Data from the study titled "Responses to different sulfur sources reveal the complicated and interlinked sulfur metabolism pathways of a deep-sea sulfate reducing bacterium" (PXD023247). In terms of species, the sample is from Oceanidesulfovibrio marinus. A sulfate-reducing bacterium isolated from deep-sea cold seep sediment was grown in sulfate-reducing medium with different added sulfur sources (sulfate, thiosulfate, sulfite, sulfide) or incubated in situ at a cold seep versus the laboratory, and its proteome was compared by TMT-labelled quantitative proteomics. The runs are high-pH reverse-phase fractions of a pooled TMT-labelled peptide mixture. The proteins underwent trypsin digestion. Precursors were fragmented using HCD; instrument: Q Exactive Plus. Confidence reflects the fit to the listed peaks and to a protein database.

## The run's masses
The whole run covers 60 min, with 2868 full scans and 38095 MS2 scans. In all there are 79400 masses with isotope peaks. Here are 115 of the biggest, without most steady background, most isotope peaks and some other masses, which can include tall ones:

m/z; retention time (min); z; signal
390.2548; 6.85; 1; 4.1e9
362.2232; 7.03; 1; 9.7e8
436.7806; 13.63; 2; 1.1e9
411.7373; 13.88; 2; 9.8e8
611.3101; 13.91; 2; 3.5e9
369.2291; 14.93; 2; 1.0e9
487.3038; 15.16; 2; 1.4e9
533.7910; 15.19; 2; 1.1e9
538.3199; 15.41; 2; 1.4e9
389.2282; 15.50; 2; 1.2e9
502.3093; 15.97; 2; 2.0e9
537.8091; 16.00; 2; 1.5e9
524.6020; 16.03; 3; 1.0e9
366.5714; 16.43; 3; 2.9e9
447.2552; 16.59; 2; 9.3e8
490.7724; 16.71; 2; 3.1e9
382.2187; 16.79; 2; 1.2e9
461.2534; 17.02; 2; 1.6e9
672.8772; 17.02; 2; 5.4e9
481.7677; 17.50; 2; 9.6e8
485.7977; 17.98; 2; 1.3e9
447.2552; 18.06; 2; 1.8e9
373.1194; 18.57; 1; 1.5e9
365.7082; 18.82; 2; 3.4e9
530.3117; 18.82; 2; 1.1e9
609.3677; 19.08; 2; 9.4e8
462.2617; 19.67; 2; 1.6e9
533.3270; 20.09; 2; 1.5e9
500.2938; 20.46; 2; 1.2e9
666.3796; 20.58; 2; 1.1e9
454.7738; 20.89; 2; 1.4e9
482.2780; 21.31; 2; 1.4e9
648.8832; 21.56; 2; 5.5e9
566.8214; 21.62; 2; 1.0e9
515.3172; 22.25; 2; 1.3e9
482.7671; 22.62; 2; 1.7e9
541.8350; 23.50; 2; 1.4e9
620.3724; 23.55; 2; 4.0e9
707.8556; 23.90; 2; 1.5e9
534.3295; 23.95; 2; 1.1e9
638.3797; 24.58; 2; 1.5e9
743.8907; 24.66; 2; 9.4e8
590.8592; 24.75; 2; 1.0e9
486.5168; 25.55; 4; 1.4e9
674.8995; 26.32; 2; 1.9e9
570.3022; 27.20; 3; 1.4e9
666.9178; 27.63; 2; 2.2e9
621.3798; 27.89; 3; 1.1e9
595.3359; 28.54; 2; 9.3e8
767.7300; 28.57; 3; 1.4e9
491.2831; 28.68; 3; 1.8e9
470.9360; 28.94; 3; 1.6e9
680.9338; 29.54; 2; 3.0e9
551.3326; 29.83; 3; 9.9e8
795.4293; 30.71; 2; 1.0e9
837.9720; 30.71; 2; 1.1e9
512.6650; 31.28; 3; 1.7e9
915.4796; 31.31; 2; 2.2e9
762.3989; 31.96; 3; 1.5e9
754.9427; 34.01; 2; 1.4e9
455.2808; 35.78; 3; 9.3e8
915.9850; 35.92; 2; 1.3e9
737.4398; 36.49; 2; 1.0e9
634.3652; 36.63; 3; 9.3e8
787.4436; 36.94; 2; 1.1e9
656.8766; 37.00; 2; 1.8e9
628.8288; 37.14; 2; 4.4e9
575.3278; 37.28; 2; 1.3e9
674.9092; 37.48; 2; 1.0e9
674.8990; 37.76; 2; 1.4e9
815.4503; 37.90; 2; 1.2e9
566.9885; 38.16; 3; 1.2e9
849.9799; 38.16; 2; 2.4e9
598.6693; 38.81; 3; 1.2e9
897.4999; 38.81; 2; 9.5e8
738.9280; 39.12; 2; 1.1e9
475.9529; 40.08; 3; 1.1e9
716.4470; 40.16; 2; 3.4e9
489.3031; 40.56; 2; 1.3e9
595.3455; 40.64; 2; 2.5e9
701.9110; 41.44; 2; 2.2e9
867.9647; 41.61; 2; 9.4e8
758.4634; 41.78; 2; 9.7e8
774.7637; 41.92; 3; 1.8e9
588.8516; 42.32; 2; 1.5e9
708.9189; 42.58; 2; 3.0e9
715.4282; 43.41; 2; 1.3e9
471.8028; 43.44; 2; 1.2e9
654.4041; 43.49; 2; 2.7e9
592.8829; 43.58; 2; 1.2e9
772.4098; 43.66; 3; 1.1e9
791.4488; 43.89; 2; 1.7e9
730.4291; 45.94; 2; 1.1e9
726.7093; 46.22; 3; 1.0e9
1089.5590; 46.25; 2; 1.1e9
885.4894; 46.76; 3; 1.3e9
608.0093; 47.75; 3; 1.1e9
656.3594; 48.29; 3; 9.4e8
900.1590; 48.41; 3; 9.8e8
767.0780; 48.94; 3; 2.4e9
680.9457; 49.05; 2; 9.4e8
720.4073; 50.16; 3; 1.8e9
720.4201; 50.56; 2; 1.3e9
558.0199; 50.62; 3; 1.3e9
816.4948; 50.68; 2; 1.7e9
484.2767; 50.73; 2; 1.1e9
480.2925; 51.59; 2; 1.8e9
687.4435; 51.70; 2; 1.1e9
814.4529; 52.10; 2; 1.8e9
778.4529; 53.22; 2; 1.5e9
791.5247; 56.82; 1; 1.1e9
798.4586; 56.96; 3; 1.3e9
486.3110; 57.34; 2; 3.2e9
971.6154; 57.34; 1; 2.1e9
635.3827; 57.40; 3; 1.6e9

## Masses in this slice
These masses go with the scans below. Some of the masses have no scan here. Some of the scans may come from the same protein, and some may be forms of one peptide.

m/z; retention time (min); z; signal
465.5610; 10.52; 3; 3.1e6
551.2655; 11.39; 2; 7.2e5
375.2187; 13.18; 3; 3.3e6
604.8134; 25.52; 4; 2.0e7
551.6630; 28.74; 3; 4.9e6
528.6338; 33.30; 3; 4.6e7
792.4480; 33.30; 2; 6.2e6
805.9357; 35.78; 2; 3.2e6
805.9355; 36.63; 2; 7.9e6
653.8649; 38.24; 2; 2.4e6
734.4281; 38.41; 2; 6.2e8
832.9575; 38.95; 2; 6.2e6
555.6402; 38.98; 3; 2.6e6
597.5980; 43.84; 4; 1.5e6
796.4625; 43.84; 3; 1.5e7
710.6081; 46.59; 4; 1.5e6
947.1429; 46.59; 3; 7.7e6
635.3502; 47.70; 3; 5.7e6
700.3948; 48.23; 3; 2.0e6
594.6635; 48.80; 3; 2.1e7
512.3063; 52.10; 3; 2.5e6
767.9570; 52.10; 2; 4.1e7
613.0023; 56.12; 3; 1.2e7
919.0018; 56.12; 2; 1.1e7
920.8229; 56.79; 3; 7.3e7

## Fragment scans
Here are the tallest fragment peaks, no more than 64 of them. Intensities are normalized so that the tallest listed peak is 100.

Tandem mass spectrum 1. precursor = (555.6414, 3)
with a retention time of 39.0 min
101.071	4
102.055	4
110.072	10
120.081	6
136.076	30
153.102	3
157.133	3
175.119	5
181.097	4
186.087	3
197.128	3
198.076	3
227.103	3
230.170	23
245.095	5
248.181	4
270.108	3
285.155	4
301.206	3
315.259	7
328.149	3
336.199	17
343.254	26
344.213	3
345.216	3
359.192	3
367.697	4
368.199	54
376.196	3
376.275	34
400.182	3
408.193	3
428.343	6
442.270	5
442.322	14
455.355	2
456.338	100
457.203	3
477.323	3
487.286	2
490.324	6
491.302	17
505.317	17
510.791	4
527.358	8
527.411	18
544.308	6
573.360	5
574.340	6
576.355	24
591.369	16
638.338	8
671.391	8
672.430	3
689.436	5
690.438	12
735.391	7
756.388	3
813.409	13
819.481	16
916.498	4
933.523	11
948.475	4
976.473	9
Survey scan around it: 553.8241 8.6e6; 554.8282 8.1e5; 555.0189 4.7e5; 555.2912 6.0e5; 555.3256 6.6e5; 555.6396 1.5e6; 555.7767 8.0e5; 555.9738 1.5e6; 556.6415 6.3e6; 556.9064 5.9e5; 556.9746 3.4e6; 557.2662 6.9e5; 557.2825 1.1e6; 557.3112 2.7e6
Annotation: y1 +K(tmt) 376.275 | y2 +E 505.317 | y3 +A 576.355 | y4 +L 689.436 | b1 +(tmt)-A 301.206 | b2 +W 487.286 | b3 +G 544.308 | b5 +PD 756.388 | b6 +G 813.409 | b7 +Y 976.473 | a7 948.475 | internal-GPD 270.108 | Imm-E 102.055 | Imm-Y 136.076 | intact tag 230.170
Peptide candidates:
- (tmt)-AWGPDGYLAEK(tmt)	firm, 99%
Protein: Phosphate ABC transporter substrate-binding protein (DQK91_08895, A0A6P1ZLP6)

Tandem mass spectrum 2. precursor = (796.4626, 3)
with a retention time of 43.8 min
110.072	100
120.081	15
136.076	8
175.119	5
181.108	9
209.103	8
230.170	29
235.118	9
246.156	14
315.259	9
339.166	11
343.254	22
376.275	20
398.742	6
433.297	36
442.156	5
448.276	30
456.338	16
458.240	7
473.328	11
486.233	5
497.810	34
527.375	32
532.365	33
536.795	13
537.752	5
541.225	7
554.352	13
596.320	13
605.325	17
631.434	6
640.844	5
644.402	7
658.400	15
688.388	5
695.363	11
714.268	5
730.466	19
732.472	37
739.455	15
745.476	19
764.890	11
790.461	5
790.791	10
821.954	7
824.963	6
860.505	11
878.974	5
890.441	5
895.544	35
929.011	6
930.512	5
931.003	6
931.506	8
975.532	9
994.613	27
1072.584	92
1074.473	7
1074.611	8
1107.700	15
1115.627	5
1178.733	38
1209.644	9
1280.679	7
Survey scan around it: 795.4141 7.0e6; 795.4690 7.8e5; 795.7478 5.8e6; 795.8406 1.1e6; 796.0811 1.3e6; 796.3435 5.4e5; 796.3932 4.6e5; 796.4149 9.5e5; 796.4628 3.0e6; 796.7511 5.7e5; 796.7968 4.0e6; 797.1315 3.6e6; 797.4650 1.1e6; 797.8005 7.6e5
Annotation: y1 +K(tmt) 376.275 | y2 +G 433.297 | y3 +V 532.365 | y4 +V 631.434 | y5 +N 745.476 | y6 +D 860.505 | y7 +D 975.532 | y8 +P 1072.584 | y8^2 536.795 | y9 +H 1209.644 | y9^2 605.325 | y10 +A 1280.679 | y10^2 640.844 | y14^2 824.963 | y16^2 +PD 931.003 | b1 +(tmt)-I 343.254 | b2 +L 456.338 | b3 +A 527.375 | b5 +PD 739.455 | b7 +GV 895.544 | b8 +V 994.613 | b9 +I 1107.700 | b10 +A 1178.733 | b11^2 +H 658.400 | b14^2 +PDD 821.954 | b15^2 +N 878.974 | y9-18^2 596.320 | a1 315.259 | parent-18^3 790.461 | parent-17^3 790.791 | internal-AH-28 181.108 | internal-AH 209.103 | internal-HP 235.118 | internal-PDDN 442.156 | internal-PDDNV 541.225 | Imm-H 110.072 | intact tag 230.170 | y16^2 iso1 931.506
Peptide candidates:
- (tmt)-ILAPDGVVIAHPDDNVVGK(tmt)	firm, 99%
Protein: HAMP domain-containing protein (E8L03_00715, A0ABX6NBB4)

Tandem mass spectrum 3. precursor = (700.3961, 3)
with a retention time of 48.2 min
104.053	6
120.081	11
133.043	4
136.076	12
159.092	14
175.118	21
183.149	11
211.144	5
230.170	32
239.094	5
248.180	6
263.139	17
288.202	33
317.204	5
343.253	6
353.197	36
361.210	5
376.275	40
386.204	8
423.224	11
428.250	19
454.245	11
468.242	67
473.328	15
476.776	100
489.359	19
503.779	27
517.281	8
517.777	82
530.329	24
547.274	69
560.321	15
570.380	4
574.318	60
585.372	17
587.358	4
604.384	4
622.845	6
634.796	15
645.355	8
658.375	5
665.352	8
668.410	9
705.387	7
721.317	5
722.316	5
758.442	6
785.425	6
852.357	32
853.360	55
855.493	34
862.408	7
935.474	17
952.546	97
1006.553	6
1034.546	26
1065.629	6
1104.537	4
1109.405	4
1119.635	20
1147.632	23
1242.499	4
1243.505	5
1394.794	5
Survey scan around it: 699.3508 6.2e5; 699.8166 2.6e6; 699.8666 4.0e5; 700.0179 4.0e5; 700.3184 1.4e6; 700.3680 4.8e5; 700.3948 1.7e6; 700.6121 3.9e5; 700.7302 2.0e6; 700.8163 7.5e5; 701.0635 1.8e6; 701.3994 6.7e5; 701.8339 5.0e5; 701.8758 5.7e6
Annotation: y1 +R 175.118 | y2 +I 288.202 | y4 +LE 530.329 | y5 +D 645.355 | y6 +I 758.442 | y7 +P 855.493 | y7^2 428.250 | y8 +P 952.546 | y8^2 476.776 | y9 +I 1065.629 | y12 +TEV 1394.794 | b4 705.387 | b4^2 353.197 | b6 +TE 935.474 | b6^2 468.242 | b7 +V 1034.546 | b7^2 517.777 | b8 +I 1147.632 | b8^2 574.318 | b9^2 +P 622.845 | b12^2 +PID 785.425 | a7 1006.553 | a8 1119.635 | internal-IP-28 183.149 | internal-IP 211.144 | internal-PPID 423.224 | internal-PPIDLE 665.352 | Imm-F 120.081 | intact tag 230.170
Peptide candidates:
- (tmt)-RFGDTEVIPPIDLEIR	firm, 99%
Protein: ABC transporter ATP-binding protein (DQK91_11135, A0A6P1ZG30)

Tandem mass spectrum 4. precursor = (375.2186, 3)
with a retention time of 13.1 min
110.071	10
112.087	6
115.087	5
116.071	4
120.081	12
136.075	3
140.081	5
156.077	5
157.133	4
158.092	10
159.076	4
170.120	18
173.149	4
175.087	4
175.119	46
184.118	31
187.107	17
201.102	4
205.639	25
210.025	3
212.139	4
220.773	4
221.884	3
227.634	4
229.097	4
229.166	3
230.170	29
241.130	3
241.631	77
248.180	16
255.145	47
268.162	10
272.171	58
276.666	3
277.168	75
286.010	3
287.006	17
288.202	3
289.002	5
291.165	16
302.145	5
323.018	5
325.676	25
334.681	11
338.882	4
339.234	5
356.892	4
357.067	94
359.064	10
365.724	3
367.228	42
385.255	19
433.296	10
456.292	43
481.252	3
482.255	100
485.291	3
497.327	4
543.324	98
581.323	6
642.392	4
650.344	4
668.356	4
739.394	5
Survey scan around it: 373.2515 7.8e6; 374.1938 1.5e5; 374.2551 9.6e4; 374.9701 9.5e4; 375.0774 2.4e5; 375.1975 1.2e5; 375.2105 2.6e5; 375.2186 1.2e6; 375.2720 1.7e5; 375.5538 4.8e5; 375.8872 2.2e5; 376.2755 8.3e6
Annotation: y1 +R 175.119 | y2 +P 272.171 | y3 +I 385.255 | y4 +A 456.292 | y5 +S 543.324 | y6 +V 642.392 | b1 +(tmt)-H 367.228 | b1^2 184.118 | b2 +D 482.255 | b2^2 241.631 | b3 +V 581.323 | b3^2 291.165 | b4 +S 668.356 | b4^2 334.681 | b5 +A 739.394 | y1-17 158.092 | y2-17 255.145 | b4-18 650.344 | b4-18^2 325.676 | a1 339.234 | internal-SA 159.076 | internal-VS 187.107 | Imm-H 110.071 | Imm-R-17 112.087 | intact tag 230.170
Peptide candidates:
- (tmt)-HDVSAIPR	firm, 99%
Protein: Chorismate synthase (aroC, A0ABX6NEE7)

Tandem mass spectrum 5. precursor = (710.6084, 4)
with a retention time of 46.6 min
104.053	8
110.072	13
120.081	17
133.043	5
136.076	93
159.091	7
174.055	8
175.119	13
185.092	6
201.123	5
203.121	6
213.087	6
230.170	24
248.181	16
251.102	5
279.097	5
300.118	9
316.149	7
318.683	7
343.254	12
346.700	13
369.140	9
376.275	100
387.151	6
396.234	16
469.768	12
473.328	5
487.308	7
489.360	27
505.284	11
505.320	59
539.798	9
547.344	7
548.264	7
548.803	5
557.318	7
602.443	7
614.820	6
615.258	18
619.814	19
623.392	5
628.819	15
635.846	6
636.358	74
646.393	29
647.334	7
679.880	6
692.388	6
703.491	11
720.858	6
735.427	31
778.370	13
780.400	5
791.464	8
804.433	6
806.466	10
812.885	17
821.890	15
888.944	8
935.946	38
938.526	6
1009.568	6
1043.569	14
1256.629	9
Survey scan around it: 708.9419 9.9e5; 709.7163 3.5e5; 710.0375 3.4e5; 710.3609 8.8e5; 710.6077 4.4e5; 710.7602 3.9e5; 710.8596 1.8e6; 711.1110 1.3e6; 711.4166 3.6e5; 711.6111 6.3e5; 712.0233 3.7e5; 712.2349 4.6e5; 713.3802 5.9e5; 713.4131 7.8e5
Annotation: y1 +K(tmt) 376.275 | y2 +E 505.320 | y3 +M 636.358 | y3^2 318.683 | y4 +V 735.427 | y5 +A 806.466 | b1 +(tmt)-L 343.254 | b4 +PHD 692.388 | b4^2 346.700 | b5 +V 791.464 | b5^2 396.234 | b6 +F 938.526 | b6^2 469.768 | b7 +A 1009.568 | b7^2 505.284 | b8^2 +S 548.803 | b9 +C(cam) 1256.629 | b9^2 628.819 | b11^2 +PS 720.858 | b12^2 +D 778.370 | b13^2 +S 821.890 | b15^2 +ID 935.946 | y2-18 487.308 | b8-18^2 539.798 | b9-18^2 619.814 | b13-18^2 812.885 | internal-PS 185.092 | internal-SI 201.123 | internal-DY-28 251.102 | internal-DY 279.097 | internal-PSD 300.118 | internal-DSI 316.149 | internal-PSDS 387.151 | internal-PSDSID 615.258 | Imm-M 104.053 | Imm-H 110.072 | Imm-F 120.081 | Imm-C(cam) 133.043 | Imm-Y 136.076 | intact tag 230.170
Peptide candidates:
- (tmt)-LPHDVFASC(cam)PSDSIDYAVMEK(tmt)	firm, 99%
Protein: mannose-1-phosphate guanylyltransferase (E8L03_12975, A0ABX6NGU3)

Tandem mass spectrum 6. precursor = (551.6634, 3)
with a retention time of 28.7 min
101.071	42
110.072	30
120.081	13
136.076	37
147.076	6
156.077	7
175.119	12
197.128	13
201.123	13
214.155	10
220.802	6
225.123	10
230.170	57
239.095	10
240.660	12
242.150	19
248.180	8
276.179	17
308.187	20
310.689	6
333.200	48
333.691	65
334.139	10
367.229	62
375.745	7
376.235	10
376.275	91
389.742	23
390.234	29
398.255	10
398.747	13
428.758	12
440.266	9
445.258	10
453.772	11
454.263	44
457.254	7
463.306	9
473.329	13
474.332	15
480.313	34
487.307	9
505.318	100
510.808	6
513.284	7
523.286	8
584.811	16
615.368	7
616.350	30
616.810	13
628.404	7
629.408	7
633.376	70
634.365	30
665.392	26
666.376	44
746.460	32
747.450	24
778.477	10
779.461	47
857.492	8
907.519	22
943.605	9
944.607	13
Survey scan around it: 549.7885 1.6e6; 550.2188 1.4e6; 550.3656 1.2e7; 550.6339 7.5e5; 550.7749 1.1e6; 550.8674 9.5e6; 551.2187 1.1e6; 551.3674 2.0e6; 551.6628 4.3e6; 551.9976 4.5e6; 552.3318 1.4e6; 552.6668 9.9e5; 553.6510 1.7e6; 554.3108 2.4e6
Annotation: none made
Peptide candidates: unidentified

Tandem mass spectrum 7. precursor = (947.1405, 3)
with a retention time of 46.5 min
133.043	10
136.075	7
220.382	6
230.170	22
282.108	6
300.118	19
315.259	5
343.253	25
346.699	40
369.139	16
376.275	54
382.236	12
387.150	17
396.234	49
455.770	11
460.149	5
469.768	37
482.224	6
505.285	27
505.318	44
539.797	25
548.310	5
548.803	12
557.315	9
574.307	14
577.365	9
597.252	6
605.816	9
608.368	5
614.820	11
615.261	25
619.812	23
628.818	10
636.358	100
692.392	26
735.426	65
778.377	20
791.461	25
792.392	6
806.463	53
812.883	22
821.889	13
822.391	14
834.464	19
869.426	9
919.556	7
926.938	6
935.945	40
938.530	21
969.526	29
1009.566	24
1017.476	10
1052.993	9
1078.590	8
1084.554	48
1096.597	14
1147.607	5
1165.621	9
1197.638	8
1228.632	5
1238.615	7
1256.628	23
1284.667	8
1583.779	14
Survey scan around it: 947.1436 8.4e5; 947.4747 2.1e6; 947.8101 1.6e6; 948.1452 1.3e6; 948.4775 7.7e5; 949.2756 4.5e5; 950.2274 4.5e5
The same neutral mass as scan 5, at another charge and at about the same time. Shared peaks include that scan's b12^2, b13^2, b15^2, y1, y2, y3, y4 and y5.
Annotation: y1 +K(tmt) 376.275 | y2 +E 505.318 | y3 +M 636.358 | y4 +V 735.426 | y5 +A 806.463 | y6 +Y 969.526 | y7 +D 1084.554 | y8 +I 1197.638 | y9 +S 1284.667 | y12 +PSD 1583.779 | y12^2 792.392 | b1 +(tmt)-L 343.253 | b3 +PH 577.365 | b4 +D 692.392 | b4^2 346.699 | b5 +V 791.461 | b5^2 396.234 | b6 +F 938.530 | b6^2 469.768 | b7 +A 1009.566 | b7^2 505.285 | b8 +S 1096.597 | b8^2 548.803 | b9 +C(cam) 1256.628 | b9^2 628.818 | b12^2 +PSD 778.377 | b13^2 +S 821.889 | b15^2 +ID 935.945 | b16^2 +Y 1017.476 | b17^2 +A 1052.993 | b8-18 1078.590 | b8-18^2 539.797 | b9-18 1238.615 | b9-18^2 619.812 | b13-18^2 812.883 | b14-18^2 869.426 | b15-18^2 926.938 | a1 315.259 | a9 1228.632 | internal-PSD-18 282.108 | internal-PSD 300.118 | internal-PSDS 387.150 | internal-C(cam)PSD 460.149 | internal-PSDSID 615.261 | Imm-C(cam) 133.043 | Imm-Y 136.075 | intact tag 230.170 | b13^2 iso1 822.391
Peptide candidates:
- (tmt)-LPHDVFASC(cam)PSDSIDYAVMEK(tmt)	firm, 99%
Protein: mannose-1-phosphate guanylyltransferase (E8L03_12975, A0ABX6NGU3)

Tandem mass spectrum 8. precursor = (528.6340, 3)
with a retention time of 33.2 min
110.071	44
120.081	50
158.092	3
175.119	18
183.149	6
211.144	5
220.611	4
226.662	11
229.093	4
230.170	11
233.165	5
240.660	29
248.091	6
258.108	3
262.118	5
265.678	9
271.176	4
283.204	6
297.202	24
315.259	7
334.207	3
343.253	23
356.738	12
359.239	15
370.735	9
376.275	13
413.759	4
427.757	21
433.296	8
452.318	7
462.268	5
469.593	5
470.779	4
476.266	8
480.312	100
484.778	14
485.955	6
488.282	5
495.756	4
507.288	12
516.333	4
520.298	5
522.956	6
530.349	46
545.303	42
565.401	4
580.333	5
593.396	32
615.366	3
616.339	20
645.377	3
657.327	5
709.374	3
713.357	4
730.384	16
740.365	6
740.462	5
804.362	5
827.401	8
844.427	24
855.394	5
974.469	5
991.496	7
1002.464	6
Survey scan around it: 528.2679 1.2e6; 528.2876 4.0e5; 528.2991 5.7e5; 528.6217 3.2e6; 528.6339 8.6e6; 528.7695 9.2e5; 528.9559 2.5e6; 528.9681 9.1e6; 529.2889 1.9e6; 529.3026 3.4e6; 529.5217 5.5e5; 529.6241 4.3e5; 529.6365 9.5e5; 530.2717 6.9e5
Annotation: y1 +R 175.119 | y3 +AI 359.239 | y4 +E 488.282 | y5 +G 545.303 | y6 +A 616.339 | y7 +N 730.384 | y8 +N 844.427 | y9 +F 991.496 | b1 +(tmt)-I 343.253 | b2 +H 480.312 | b2^2 240.660 | b3 +L 593.396 | b3^2 297.202 | b4 +F 740.462 | b4^2 370.735 | b5^2 +N 427.757 | b6^2 +N 484.778 | b7^2 +A 520.298 | y1-17 158.092 | y2-17 271.176 | y7-17 713.357 | y8-17 827.401 | y9-17 974.469 | b6-17^2 476.266 | a1 315.259 | a2 452.318 | a3 565.401 | parent-17^3 522.956 | internal-NN 229.093 | internal-AGE 258.108 | internal-FN 262.118 | Imm-H 110.071 | Imm-F 120.081 | intact tag 230.170
Peptide candidates:
- (tmt)-IHLFNNAGEAIR	firm, 99%
Protein: ABC transporter ATP-binding protein (DQK91_11135, A0A6P1ZG30)

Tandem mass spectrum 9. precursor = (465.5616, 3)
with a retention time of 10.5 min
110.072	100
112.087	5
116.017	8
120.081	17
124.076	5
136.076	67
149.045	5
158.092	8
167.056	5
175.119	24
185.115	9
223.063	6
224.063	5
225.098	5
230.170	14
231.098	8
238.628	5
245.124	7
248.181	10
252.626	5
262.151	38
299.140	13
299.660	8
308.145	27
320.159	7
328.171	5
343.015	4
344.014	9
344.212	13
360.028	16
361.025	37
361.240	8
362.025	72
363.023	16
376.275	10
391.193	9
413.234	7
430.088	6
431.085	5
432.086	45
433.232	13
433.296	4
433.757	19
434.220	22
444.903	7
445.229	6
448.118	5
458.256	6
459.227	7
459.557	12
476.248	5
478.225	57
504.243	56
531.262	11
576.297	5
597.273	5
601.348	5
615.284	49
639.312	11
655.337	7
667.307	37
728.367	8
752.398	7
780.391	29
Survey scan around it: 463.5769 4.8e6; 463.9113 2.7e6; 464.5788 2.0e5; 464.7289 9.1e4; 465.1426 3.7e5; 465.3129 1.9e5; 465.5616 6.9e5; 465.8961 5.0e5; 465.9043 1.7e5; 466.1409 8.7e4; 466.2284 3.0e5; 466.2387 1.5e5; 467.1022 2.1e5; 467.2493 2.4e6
Annotation: y1 +R 175.119 | y2 +S 262.151 | y3 +E 391.193 | y4 +S 478.225 | y5 +H 615.284 | y5^2 308.145 | y6 +L 728.367 | b1 +(tmt)-N 344.212 | b2 +C(cam) 504.243 | b3 +Y 667.307 | b4 +L 780.391 | b5^2 +H 459.227 | y1-17 158.092 | y2-17 245.124 | y5-18 597.273 | y5-18^2 299.140 | a2 476.248 | a3 639.312 | a4 752.398 | parent-18^3 459.557 | internal-HS 225.098 | Imm-H 110.072 | Imm-R-17 112.087 | Imm-Y 136.076 | intact tag 230.170
Peptide candidates:
- (tmt)-NC(cam)YLHSESR	firm, 99%
Protein: mannose-1-phosphate guanylyltransferase (E8L03_12975, A0ABX6NGU3)

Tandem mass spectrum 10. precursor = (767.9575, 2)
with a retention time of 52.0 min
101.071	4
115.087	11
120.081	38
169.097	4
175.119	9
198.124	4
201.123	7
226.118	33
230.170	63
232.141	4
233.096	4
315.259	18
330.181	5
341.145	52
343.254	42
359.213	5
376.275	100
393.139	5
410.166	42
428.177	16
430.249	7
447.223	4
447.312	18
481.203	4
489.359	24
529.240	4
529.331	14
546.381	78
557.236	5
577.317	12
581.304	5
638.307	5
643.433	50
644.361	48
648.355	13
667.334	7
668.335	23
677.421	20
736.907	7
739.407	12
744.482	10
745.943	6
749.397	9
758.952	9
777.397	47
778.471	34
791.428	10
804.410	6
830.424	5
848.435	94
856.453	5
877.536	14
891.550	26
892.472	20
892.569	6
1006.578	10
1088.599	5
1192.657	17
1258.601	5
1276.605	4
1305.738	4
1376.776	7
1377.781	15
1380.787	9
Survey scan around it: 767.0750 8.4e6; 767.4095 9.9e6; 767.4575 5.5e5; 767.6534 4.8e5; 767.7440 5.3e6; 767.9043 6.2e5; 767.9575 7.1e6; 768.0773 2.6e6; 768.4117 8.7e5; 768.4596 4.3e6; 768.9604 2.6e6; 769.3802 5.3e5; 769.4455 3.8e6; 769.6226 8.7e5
Annotation: y1 +K(tmt) 376.275 | y2 +A 447.312 | y3 +V 546.381 | y4 +P 643.433 | y5 +T 744.482 | y6 +F 891.550 | y7 +D 1006.578 | y8 +W 1192.657 | b1 +(tmt)-L 343.254 | b2 +W 529.331 | b3 +D 644.361 | b4 +F 791.428 | b5 +T 892.472 | b7 +PV 1088.599 | a1 315.259 | parent-18^2 758.952 | Imm-F 120.081 | intact tag 230.170
Peptide candidates:
- (tmt)-LWDFTPVAK(tmt)	firm, 99%
Protein: V-type ATP synthase alpha chain (atpA, A0ABX6NM12)

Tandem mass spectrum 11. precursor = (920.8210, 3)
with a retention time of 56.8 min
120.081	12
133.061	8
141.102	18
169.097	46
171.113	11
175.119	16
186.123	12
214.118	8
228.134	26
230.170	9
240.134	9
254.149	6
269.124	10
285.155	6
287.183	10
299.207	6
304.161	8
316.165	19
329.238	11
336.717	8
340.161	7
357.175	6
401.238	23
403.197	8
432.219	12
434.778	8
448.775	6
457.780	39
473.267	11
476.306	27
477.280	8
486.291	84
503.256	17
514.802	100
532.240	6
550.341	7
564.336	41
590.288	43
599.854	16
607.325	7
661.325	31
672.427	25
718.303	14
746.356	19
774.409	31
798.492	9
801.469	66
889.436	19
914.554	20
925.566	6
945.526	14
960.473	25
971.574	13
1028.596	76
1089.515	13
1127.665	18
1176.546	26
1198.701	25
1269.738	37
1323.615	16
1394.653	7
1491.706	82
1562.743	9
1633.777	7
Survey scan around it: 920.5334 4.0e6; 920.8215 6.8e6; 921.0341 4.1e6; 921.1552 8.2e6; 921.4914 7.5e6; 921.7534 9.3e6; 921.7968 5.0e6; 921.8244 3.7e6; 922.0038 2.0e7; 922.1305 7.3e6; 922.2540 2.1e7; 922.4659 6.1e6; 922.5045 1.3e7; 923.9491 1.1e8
Annotation: y1 +R 175.119 | y2 +E 304.161 | y3 +Q 432.219 | y4 +A 503.256 | y5 +S 590.288 | y6 +A 661.325 | y7 +L 774.409 | y8 +D 889.436 | y9 +A 960.473 | y10 +E 1089.515 | y11 +S 1176.546 | y12 +F 1323.615 | y13 +A 1394.653 | y14 +P 1491.706 | y14^2 746.356 | y15 +A 1562.743 | y16 +A 1633.777 | b1 +(tmt)-V 329.238 | b2 +F 476.306 | b4 +PV 672.427 | b5 +E 801.469 | b6 +L 914.554 | b7 +G 971.574 | b8 +G 1028.596 | b9 +V 1127.665 | b10 +A 1198.701 | b11 +A 1269.738 | internal-AP-28 141.102 | internal-AP 169.097 | internal-LG 171.113 | internal-GGV 214.118 | internal-LGG 228.134 | internal-AAP 240.134 | internal-GGVA 285.155 | internal-PAF 316.165 | internal-ELGG 357.175 | internal-PAFS 403.197 | internal-PAFSE 532.240 | Imm-F 120.081 | intact tag 230.170
Peptide candidates:
- (tmt)-VFPVELGGVAAPAFSEADLASAQER	firm, 99%
Protein: Chorismate synthase (aroC, A0ABX6NEE7)

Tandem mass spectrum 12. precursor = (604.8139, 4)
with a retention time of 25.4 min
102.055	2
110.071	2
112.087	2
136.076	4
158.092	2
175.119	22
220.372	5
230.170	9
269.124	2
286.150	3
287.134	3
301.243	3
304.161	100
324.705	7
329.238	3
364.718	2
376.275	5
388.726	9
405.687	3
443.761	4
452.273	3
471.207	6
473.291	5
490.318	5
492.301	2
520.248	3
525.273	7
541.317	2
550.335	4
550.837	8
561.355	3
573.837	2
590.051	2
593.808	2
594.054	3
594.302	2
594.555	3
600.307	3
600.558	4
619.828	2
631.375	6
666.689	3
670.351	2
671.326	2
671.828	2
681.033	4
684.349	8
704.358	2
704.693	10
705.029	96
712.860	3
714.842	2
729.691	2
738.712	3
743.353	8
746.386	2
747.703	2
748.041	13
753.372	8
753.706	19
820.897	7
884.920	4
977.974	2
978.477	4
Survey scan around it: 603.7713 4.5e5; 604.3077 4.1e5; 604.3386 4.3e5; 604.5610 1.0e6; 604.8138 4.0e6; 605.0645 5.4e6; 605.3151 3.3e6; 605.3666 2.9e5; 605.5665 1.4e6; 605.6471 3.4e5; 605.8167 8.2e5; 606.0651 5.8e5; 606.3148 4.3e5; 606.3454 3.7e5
Annotation: y1 +R 175.119 | y2 +E 304.161 | y4^2 +K(tmt)D 388.726 | y7^2 +GTD 525.273 | y9^2 +YE 671.326 | y10^2 +S 714.842 | y11^2 +G 743.353 | y13^2 +PW 884.920 | b1 +(tmt)-V 329.238 | b2 +Y 492.301 | b3^2 +R 324.705 | b8^2 619.828 | b9^2 +E 684.349 | b10^2 +G 712.860 | b12^2 +TD 820.897 | b13^3 +K(tmt) 666.689 | b14^3 +D 705.029 | b15^3 +E 748.041 | y1-17 158.092 | y2-18 286.150 | y2-17 287.134 | b3-17 631.375 | b4-17^2 364.718 | a1 301.243 | parent-18^4 600.307 | parent-17^4 600.558 | internal-DK(tmt) 473.291 | Imm-E 102.055 | Imm-R-17 112.087 | Imm-Y 136.076 | intact tag 230.170 | y9^2 iso1 671.828
Peptide candidates:
- (tmt)-VYRPWGSYEGTDK(tmt)DER	firm, 99%
Protein: mannose-1-phosphate guanylyltransferase (E8L03_12975, A0ABX6NGU3)

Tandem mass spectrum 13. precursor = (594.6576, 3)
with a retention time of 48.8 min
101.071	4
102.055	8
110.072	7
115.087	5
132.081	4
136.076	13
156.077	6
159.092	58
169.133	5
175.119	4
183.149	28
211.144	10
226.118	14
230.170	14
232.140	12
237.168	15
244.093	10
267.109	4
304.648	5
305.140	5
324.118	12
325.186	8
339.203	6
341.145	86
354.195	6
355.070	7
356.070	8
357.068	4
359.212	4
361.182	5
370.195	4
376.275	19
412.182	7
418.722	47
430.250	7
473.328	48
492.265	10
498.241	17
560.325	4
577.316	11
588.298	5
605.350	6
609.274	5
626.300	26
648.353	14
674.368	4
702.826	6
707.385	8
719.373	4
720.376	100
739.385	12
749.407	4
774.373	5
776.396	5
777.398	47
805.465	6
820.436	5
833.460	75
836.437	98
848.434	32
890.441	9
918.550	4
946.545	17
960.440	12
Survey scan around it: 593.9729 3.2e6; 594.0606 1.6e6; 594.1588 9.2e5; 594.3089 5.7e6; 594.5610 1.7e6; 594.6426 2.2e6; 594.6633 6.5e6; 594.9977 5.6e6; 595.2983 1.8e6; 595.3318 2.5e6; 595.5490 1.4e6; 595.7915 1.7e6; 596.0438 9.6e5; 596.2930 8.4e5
Annotation: y1 +R 175.119 | y2 +G 232.140 | y3 +E 361.182 | y4 +H 498.241 | y5 +Q 626.300 | y6 +I 739.385 | y6^2 370.195 | y7 +P 836.437 | y7^2 418.722 | b2 +(tmt)-FD 492.265 | b3 +L 605.350 | b4 +D 720.376 | b5 +L 833.460 | b6 +I 946.545 | y5-17 609.274 | y5-18^2 304.648 | y5-17^2 305.140 | a5 805.465 | a6 918.550 | internal-IP-28 183.149 | internal-IP 211.144 | internal-HE 267.109 | internal-PIQ 339.203 | Imm-Q 101.071 | Imm-E 102.055 | Imm-H 110.072 | intact tag 230.170
Peptide candidates:
- (tmt)-FDLDLIPIQHEGR	good, 90%
Protein: AmmeMemoRadiSam system protein B (amrB, A0A6P1ZGF9)

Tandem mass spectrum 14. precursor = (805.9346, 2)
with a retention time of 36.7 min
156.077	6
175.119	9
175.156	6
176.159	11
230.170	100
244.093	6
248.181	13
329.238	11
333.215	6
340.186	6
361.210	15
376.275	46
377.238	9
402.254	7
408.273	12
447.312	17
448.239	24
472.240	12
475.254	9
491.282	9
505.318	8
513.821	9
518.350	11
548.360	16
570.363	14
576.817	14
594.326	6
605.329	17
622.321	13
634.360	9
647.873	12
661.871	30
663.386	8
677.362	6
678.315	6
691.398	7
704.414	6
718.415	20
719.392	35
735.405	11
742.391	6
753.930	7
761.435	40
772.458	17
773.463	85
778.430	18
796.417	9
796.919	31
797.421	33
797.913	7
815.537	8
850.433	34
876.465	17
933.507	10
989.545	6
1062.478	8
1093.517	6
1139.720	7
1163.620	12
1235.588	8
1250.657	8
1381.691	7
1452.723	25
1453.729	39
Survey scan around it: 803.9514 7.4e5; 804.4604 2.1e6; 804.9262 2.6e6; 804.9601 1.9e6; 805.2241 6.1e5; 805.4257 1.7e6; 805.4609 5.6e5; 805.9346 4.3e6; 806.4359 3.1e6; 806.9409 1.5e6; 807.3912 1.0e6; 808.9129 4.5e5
Annotation: y1 +K(tmt) 376.275 | y2 +A 447.312 | y3 +A 518.350 | y5 +GE 704.414 | y6 +G 761.435 | y7 +N(deam) 876.465 | y8 +I 989.545 | y10 +NF 1250.657 | b1 +(tmt)-M 361.210 | b2 +N 475.254 | b3 +F 622.321 | b4 +I 735.405 | b5 +N(deam) 850.433 | b8 +GGE 1093.517 | b10 +AA 1235.588 | a1 333.215 | a3 594.326 | parent-17^2 797.421 | internal-GGE 244.093 | intact tag 230.170
Peptide candidates:
- (tmt)-MNFIN(deam)GGEAAK(tmt)	firm, 99%
Protein: ABC transporter ATP-binding protein (DQK91_11135, A0A6P1ZG30)

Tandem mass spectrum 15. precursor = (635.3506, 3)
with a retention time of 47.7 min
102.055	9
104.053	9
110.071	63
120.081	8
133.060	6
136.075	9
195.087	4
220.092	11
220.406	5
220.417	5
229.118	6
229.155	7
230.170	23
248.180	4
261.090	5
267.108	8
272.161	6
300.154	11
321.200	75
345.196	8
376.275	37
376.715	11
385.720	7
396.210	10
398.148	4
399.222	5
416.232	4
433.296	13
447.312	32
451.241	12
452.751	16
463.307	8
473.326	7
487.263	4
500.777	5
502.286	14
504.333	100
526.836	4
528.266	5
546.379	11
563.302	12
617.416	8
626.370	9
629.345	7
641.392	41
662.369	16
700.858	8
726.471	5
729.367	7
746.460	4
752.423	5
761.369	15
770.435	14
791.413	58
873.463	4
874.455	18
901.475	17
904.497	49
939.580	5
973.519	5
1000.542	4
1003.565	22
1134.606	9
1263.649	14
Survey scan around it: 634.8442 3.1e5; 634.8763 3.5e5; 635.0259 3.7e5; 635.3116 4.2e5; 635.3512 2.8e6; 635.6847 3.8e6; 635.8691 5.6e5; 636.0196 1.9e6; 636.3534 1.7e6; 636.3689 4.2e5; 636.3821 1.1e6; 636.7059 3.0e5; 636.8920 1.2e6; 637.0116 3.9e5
Annotation: y1 +K(tmt) 376.275 | y2 +A 447.312 | y3 +G 504.333 | y4 +H 641.392 | y4^2 321.200 | y5 +E 770.435 | y5^2 385.720 | y6 +M 901.475 | y6^2 451.241 | y7 +V 1000.542 | y7^2 500.777 | b1 +(tmt)-D 345.196 | b2 +A 416.232 | b3 +F 563.302 | b4 +V 662.369 | b5 +E 791.413 | b6 +L 904.497 | b7 +V 1003.565 | b8 +M 1134.606 | b9 +E 1263.649 | b10^2 +H 700.858 | b11^2 +G 729.367 | y5-18 752.423 | y5-18^2 376.715 | parent-18^3 629.345 | internal-HG 195.087 | internal-VE 229.118 | internal-ME 261.090 | internal-EH 267.108 | internal-MEH 398.148 | Imm-E 102.055 | Imm-M 104.053 | Imm-H 110.071 | Imm-F 120.081 | intact tag 230.170
Peptide candidates:
- (tmt)-DAFVELVMEHGAK(tmt)	firm, 99%
Protein: Phosphate ABC transporter substrate-binding protein (DQK91_08895, A0A6P1ZLP6)

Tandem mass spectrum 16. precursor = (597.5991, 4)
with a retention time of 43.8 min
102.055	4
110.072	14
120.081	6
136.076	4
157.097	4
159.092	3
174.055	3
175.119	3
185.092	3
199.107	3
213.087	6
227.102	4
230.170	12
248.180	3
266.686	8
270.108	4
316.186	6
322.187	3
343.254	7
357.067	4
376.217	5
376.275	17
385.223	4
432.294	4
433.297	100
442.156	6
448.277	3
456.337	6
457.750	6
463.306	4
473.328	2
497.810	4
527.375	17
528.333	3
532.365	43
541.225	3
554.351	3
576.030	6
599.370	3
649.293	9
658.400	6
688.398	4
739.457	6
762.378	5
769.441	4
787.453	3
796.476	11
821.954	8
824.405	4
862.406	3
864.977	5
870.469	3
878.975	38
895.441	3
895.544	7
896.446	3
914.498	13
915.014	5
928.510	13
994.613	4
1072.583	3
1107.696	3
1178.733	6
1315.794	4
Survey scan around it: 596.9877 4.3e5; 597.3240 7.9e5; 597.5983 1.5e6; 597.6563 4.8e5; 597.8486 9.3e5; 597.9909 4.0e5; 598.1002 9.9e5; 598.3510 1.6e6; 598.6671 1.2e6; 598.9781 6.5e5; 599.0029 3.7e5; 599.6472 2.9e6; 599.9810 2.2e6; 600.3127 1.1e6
Same neutral mass as scan 2, in a different charge state and at about the same time. Shared peaks include scan 2's b10, b11^2, b14^2, b15^2, y1, y2, y3 and y8.
Annotation: y1 +K(tmt) 376.275 | y2 +G 433.297 | y3 +V 532.365 | y3^2 266.686 | y8 1072.583 | b1 +(tmt)-I 343.254 | b2 +L 456.337 | b3 +A 527.375 | b5 +PD 739.457 | b6 +G 796.476 | b7 +V 895.544 | b8 +V 994.613 | b9 +I 1107.696 | b10 +A 1178.733 | b11 +H 1315.794 | b11^2 658.400 | b14^2 +PDD 821.954 | b15^2 +N 878.975 | b16^2 +V 928.510 | y13-18^2 787.453 | b15-17^2 870.469 | internal-GV 157.097 | internal-PD-28 185.092 | internal-PD 213.087 | internal-PDG 270.108 | internal-IAH 322.187 | internal-PDDN 442.156 | internal-PDDNV 541.225 | Imm-H 110.072 | intact tag 230.170
Peptide candidates:
- (tmt)-ILAPDGVVIAHPDDNVVGK(tmt)	firm, 99%
Protein: HAMP domain-containing protein (E8L03_00715, A0ABX6NBB4)

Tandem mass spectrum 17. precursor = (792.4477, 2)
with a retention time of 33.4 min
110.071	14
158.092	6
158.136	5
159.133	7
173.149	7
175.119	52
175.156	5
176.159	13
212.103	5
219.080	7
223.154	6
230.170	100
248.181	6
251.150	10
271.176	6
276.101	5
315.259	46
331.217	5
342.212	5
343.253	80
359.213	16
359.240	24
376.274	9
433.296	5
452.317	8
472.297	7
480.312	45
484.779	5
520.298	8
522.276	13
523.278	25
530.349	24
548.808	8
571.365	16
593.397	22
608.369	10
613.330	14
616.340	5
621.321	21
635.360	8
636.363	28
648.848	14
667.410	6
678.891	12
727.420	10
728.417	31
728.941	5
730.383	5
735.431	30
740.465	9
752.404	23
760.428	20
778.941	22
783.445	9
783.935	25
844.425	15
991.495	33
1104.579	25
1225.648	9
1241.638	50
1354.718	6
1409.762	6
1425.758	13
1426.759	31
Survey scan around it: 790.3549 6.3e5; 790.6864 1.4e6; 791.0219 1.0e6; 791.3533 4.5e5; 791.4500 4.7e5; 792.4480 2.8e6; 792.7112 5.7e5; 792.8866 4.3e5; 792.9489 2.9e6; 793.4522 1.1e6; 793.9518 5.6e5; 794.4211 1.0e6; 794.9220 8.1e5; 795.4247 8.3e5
The same neutral mass as scan 8, at another charge and at about the same time. The peaks in common include scan 8's b6^2, b7^2, y1, y3, y6, y7, y8 and y9.
Annotation: y1 +R 175.119 | y3 +AI 359.240 | y6 +AGE 616.340 | y7 +N 730.383 | y8 +N 844.425 | y9 +F 991.495 | y10 +L 1104.579 | y11 +H 1241.638 | y11^2 621.321 | b1 +(tmt)-I 343.253 | b2 +H 480.312 | b3 +L 593.397 | b4 +F 740.465 | b6^2 +NN 484.779 | b7^2 +A 520.298 | b8^2 +G 548.808 | b9 +E 1225.648 | b9^2 613.330 | b10^2 +A 648.848 | b11 +I 1409.762 | y1-17 158.092 | y2-17 271.176 | y3-17 342.212 | a1 315.259 | a2 452.317 | parent-18^2 783.445 | parent-17^2 783.935 | internal-HL-28 223.154 | internal-HL 251.150 | Imm-H 110.071 | intact tag 230.170
Peptide candidates:
- (tmt)-IHLFNNAGEAIR	firm, 99%
Protein: ABC transporter ATP-binding protein (DQK91_11135, A0A6P1ZG30)

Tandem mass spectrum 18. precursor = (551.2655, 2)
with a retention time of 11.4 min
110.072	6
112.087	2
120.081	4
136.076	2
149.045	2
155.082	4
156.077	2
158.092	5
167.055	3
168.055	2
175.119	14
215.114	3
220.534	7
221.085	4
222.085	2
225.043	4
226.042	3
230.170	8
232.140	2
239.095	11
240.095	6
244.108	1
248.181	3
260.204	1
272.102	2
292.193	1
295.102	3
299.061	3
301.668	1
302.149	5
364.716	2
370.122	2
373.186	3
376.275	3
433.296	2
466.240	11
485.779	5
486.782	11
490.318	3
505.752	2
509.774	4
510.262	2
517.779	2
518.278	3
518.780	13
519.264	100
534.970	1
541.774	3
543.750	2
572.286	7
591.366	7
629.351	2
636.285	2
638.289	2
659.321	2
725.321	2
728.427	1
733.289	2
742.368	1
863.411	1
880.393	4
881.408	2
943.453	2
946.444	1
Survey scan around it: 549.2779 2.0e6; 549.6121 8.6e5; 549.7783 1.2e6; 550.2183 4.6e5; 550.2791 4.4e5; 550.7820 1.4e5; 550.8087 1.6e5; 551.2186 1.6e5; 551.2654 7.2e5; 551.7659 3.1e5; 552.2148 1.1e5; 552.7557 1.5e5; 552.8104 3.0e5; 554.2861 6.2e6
Annotation: y1 +R 175.119 | y2 +G 232.140 | y4 +SF 466.240 | y6 +GD 638.289 | y7 +S 725.321 | b4 636.285 | y1-17 158.092 | y2-17 215.114 | b4-64 572.286 | b5-64 659.321 | b7-64 863.411 | parent-64^2 519.264 | Imm-R-17 112.087 | Imm-F 120.081 | intact tag 230.170
Peptide candidates:
- (tmt)-M(ox)SGDSFGR	good, 90%
Protein: Chorismate synthase (aroC, A0ABX6NEE7)

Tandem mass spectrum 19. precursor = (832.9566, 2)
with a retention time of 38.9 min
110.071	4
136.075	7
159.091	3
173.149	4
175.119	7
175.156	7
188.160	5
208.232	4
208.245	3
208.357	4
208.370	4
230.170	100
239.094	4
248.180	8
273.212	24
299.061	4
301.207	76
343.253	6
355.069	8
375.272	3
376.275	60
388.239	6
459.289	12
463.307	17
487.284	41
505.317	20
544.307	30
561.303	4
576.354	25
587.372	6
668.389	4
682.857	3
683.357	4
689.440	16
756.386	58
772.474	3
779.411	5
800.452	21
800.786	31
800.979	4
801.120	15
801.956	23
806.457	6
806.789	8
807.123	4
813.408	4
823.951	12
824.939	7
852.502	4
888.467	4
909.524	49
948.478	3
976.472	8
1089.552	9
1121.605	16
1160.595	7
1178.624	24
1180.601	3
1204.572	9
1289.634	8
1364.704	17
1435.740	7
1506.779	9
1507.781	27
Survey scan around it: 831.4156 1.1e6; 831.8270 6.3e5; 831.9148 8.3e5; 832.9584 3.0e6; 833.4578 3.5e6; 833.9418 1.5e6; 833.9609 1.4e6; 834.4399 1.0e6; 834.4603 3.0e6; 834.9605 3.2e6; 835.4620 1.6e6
The same neutral mass as scan 1, at another charge and at about the same time. Shared peaks include that scan's b3, b5, b6, b7, y1, y2, y3 and y4.
Annotation: y1 +K(tmt) 376.275 | y2 +E 505.317 | y3 +A 576.354 | y4 +L 689.440 | y5 +Y 852.502 | y6 +G 909.524 | y8 +PD 1121.605 | y8^2 561.303 | y9 +G 1178.624 | y10 +W 1364.704 | y10^2 682.857 | b1 +(tmt)-A 301.207 | b2 +W 487.284 | b3 +G 544.307 | b5 +PD 756.386 | b6 +G 813.408 | b7 +Y 976.472 | b8 +L 1089.552 | b9 +A 1160.595 | b10 +E 1289.634 | a1 273.212 | a2 459.289 | a7 948.478 | parent-18^2 823.951 | Imm-Y 136.075 | Imm-W 159.091 | intact tag 230.170 | y10^2 iso1 683.357
Peptide candidates:
- (tmt)-AWGPDGYLAEK(tmt)	firm, 99%
Protein: Phosphate ABC transporter substrate-binding protein (DQK91_08895, A0A6P1ZLP6)

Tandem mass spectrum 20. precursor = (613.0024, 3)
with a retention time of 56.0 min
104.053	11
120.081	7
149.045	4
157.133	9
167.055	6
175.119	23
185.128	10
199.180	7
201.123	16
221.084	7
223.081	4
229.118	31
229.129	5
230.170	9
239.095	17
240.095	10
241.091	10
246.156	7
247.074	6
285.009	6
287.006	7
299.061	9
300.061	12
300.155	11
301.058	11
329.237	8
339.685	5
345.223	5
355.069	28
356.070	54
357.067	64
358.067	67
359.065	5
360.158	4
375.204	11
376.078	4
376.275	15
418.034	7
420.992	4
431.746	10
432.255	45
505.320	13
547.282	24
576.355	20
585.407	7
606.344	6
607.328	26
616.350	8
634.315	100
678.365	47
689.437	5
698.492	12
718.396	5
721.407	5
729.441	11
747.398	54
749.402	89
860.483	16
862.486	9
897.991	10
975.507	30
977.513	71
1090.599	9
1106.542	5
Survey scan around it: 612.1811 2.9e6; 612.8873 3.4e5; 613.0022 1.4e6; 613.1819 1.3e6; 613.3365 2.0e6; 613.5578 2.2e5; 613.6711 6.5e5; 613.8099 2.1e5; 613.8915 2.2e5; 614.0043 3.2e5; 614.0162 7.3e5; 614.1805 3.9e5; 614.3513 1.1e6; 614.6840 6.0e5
Annotation: y1 +R 175.119 | y2 +A 246.156 | y3 +V 345.223 | y4 +S 432.255 | y5 +D 547.282 | y6 +S 634.315 | y7 +L 747.398 | y8 +L 860.483 | y9 +D 975.507 | b1 +(tmt)-V 329.237 | b3 +YD 607.328 | b4 +A 678.365 | b5 +A 749.402 | b6 +L 862.486 | b7 +D 977.513 | b8 +L 1090.599 | y2-17 229.129 | a5 721.407 | internal-AL-28 157.133 | internal-AL 185.128 | internal-LS 201.123 | internal-LD 229.118 | internal-ALD 300.155 | intact tag 230.170
Peptide candidates:
- (tmt)-VYDAALDLLSDSVAR	firm, 99%
Protein: HAMP domain-containing protein (E8L03_00715, A0ABX6NBB4)

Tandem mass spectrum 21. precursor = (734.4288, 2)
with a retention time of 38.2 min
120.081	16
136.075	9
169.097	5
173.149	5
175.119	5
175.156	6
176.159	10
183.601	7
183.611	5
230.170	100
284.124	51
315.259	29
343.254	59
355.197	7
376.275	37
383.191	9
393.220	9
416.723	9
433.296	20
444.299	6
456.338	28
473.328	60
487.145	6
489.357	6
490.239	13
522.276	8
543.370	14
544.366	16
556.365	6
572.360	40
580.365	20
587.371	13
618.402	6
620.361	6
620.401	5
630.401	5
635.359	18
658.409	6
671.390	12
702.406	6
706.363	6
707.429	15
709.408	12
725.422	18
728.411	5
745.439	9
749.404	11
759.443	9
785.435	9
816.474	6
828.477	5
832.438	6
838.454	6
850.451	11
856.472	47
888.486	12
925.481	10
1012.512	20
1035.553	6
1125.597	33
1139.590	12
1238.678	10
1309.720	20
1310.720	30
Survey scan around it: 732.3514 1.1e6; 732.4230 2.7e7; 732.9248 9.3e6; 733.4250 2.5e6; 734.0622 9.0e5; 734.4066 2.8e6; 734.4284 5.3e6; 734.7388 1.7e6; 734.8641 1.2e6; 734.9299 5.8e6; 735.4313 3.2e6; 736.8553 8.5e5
Annotation: y1 +K(tmt) 376.275 | y2 +L 489.357 | y3 +E 618.402 | b6 850.451 | b6-18 832.438 | parent-18^2 725.422 | Imm-Y 136.075 | intact tag 230.170
Peptide candidates:
- (tmt)-ASAYLDELK(tmt)	speculative, 30%
- (tmt)-LPEAEPEPK(tmt)	speculative, 15%
Protein: mannose-1-phosphate guanylyltransferase (E8L03_12975, A0ABX6NGU3), if the peptide is right
Probably mixed in: (tmt)-QIEQGAPADVFASANPK(tmt), 3+, precursor 734.41. Ions: y2 473.328 | y3 587.371 | y4 658.409 | b4 728.411 | y5 745.439 | b5 785.435 | y6 816.474 | b6 856.472 | b9 1139.590

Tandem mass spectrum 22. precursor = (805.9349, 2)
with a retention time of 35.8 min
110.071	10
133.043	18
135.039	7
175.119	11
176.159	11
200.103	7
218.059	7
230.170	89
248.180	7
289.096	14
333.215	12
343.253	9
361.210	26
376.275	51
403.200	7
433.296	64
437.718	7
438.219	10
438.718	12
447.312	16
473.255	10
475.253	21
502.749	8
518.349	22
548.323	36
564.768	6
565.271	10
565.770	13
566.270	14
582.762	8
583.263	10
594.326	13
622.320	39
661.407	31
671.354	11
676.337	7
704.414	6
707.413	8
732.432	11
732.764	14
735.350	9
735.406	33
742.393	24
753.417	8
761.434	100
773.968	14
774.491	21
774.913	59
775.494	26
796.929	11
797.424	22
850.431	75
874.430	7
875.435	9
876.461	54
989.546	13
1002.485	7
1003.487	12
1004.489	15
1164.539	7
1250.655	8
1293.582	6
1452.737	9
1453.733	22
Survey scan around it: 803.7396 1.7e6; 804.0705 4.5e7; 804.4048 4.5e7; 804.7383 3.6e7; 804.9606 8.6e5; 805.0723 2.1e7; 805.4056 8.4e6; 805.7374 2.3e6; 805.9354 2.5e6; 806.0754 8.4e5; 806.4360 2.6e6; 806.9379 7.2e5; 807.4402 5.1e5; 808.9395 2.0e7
Same precursor as scan 14. The peaks in common include that scan's y1, y2, y3, y5, y6, y7, y8 and y10.
Annotation: y1 +K(tmt) 376.275 | y2 +A 447.312 | y3 +A 518.349 | y5 +GE 704.414 | y6 +G 761.434 | y7 +N(deam) 876.461 | y8 +I 989.546 | y10 +NF 1250.655 | b1 +(tmt)-M 361.210 | b2 +N 475.253 | b3 +F 622.320 | b4 +I 735.406 | b5 +N(deam) 850.431 | a1 333.215 | a3 594.326 | a4 707.413 | parent-18^2 796.929 | parent-17^2 797.424 | intact tag 230.170
Peptide candidates:
- (tmt)-MNFIN(deam)GGEAAK(tmt)	firm, 99%
Protein: ABC transporter ATP-binding protein (DQK91_11135, A0A6P1ZG30)

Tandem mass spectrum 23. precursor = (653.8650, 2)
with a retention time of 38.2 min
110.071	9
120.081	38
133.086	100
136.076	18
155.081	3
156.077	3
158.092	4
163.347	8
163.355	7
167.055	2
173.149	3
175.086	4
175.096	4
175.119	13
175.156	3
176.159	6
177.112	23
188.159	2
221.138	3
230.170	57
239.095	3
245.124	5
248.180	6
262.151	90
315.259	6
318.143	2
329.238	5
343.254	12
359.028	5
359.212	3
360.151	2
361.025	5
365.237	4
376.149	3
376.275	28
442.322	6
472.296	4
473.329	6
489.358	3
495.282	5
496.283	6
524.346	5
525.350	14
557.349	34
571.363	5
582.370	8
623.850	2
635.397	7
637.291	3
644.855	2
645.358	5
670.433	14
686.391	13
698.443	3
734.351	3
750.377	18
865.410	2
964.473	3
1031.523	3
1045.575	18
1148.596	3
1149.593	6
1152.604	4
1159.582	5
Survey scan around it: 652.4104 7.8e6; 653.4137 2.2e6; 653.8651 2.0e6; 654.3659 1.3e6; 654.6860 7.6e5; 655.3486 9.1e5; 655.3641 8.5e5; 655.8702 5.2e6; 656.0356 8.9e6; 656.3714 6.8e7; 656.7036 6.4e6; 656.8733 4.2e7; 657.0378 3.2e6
Annotation: y1 +R 175.119 | y2 +S 262.151 | y5 +PYD 637.291 | y6 +L 750.377 | y7 +D 865.410 | y8 +V 964.473 | b1 +(tmt)-L 343.254 | b2 +V 442.322 | b3 +D 557.349 | b4 +L 670.433 | b7 +PYD 1045.575 | y1-17 158.092 | y2-17 245.124 | y3-17 360.151 | a1 315.259 | parent-18^2 644.855 | internal-PYD 376.149 | Imm-Y 136.076 | intact tag 230.170
Peptide candidates:
- (tmt)-LVDLPYDSR	firm, 99%
Protein: 4-hydroxybenzoate polyprenyltransferase (DQK91_01520, A0A6P1ZPZ7)

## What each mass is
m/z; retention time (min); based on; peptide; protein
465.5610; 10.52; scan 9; (tmt)-NC(cam)YLHSESR; mannose-1-phosphate guanylyltransferase (A0ABX6NGU3)
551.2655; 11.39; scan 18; (tmt)-M(ox)SGDSFGR; aroC
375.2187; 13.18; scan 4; (tmt)-HDVSAIPR; aroC
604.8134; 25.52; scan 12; (tmt)-VYRPWGSYEGTDK(tmt)DER; mannose-1-phosphate guanylyltransferase (A0ABX6NGU3)
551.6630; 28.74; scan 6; not assigned; -
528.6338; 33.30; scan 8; (tmt)-IHLFNNAGEAIR; ABC transporter ATP-binding protein (A0A6P1ZG30)
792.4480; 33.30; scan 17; (tmt)-IHLFNNAGEAIR; ABC transporter ATP-binding protein (A0A6P1ZG30)
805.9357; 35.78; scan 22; (tmt)-MNFIN(deam)GGEAAK(tmt); ABC transporter ATP-binding protein (A0A6P1ZG30)
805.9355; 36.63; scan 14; (tmt)-MNFIN(deam)GGEAAK(tmt); ABC transporter ATP-binding protein (A0A6P1ZG30)
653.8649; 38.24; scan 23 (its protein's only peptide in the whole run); (tmt)-LVDLPYDSR; 4-hydroxybenzoate polyprenyltransferase (A0A6P1ZPZ7) (rests on one peptide)
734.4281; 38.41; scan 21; (tmt)-ASAYLDELK(tmt) (only a guess); mannose-1-phosphate guanylyltransferase (A0ABX6NGU3), if the peptide is right
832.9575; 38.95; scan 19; (tmt)-AWGPDGYLAEK(tmt); Phosphate ABC transporter substrate-binding protein (A0A6P1ZLP6)
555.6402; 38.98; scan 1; (tmt)-AWGPDGYLAEK(tmt); Phosphate ABC transporter substrate-binding protein (A0A6P1ZLP6)
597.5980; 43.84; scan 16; (tmt)-ILAPDGVVIAHPDDNVVGK(tmt); HAMP domain-containing protein (A0ABX6NBB4)
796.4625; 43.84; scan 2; (tmt)-ILAPDGVVIAHPDDNVVGK(tmt); HAMP domain-containing protein (A0ABX6NBB4)
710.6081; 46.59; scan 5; (tmt)-LPHDVFASC(cam)PSDSIDYAVMEK(tmt); mannose-1-phosphate guanylyltransferase (A0ABX6NGU3)
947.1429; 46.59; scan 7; (tmt)-LPHDVFASC(cam)PSDSIDYAVMEK(tmt); mannose-1-phosphate guanylyltransferase (A0ABX6NGU3)
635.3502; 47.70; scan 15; (tmt)-DAFVELVMEHGAK(tmt); Phosphate ABC transporter substrate-binding protein (A0A6P1ZLP6)
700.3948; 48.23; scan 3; (tmt)-RFGDTEVIPPIDLEIR; ABC transporter ATP-binding protein (A0A6P1ZG30)
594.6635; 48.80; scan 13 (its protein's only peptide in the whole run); (tmt)-FDLDLIPIQHEGR; amrB (rests on one peptide)
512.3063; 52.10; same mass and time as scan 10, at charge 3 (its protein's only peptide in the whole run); (tmt)-LWDFTPVAK(tmt); atpA (rests on one peptide)
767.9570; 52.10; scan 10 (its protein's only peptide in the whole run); (tmt)-LWDFTPVAK(tmt); atpA (rests on one peptide)
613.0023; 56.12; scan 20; (tmt)-VYDAALDLLSDSVAR; HAMP domain-containing protein (A0ABX6NBB4)
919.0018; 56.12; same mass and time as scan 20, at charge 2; (tmt)-VYDAALDLLSDSVAR; HAMP domain-containing protein (A0ABX6NBB4)
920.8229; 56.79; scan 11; (tmt)-VFPVELGGVAAPAFSEADLASAQER; aroC

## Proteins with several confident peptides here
- Scans 1, 15 and 19: 2 peptides of Phosphate ABC transporter substrate-binding protein (DQK91_08895, A0A6P1ZLP6). These scans cover residues 183-195 and 310-320 of its 349 residues.
- Scans 2, 16 and 20: 2 peptides of HAMP domain-containing protein (E8L03_00715, A0ABX6NBB4). These scans cover residues 86-100 and 201-219 of its 678 residues.
- Scans 3, 8, 14, 17 and 22: 3 peptides of ABC transporter ATP-binding protein (DQK91_11135, A0A6P1ZG30). These scans cover residues 12-27, 239-249 and 322-333 of its 333 residues.
- Scans 4, 11 and 18: 3 peptides of Chorismate synthase (aroC, A0ABX6NEE7). These scans cover residues 1-8, 155-179 and 325-332 of its 359 residues.
- Scans 5, 7, 9 and 12: 3 peptides of mannose-1-phosphate guanylyltransferase (E8L03_12975, A0ABX6NGU3). These scans cover residues 230-250, 297-305 and 356-371 of its 469 residues. Scan 21 may belong here too.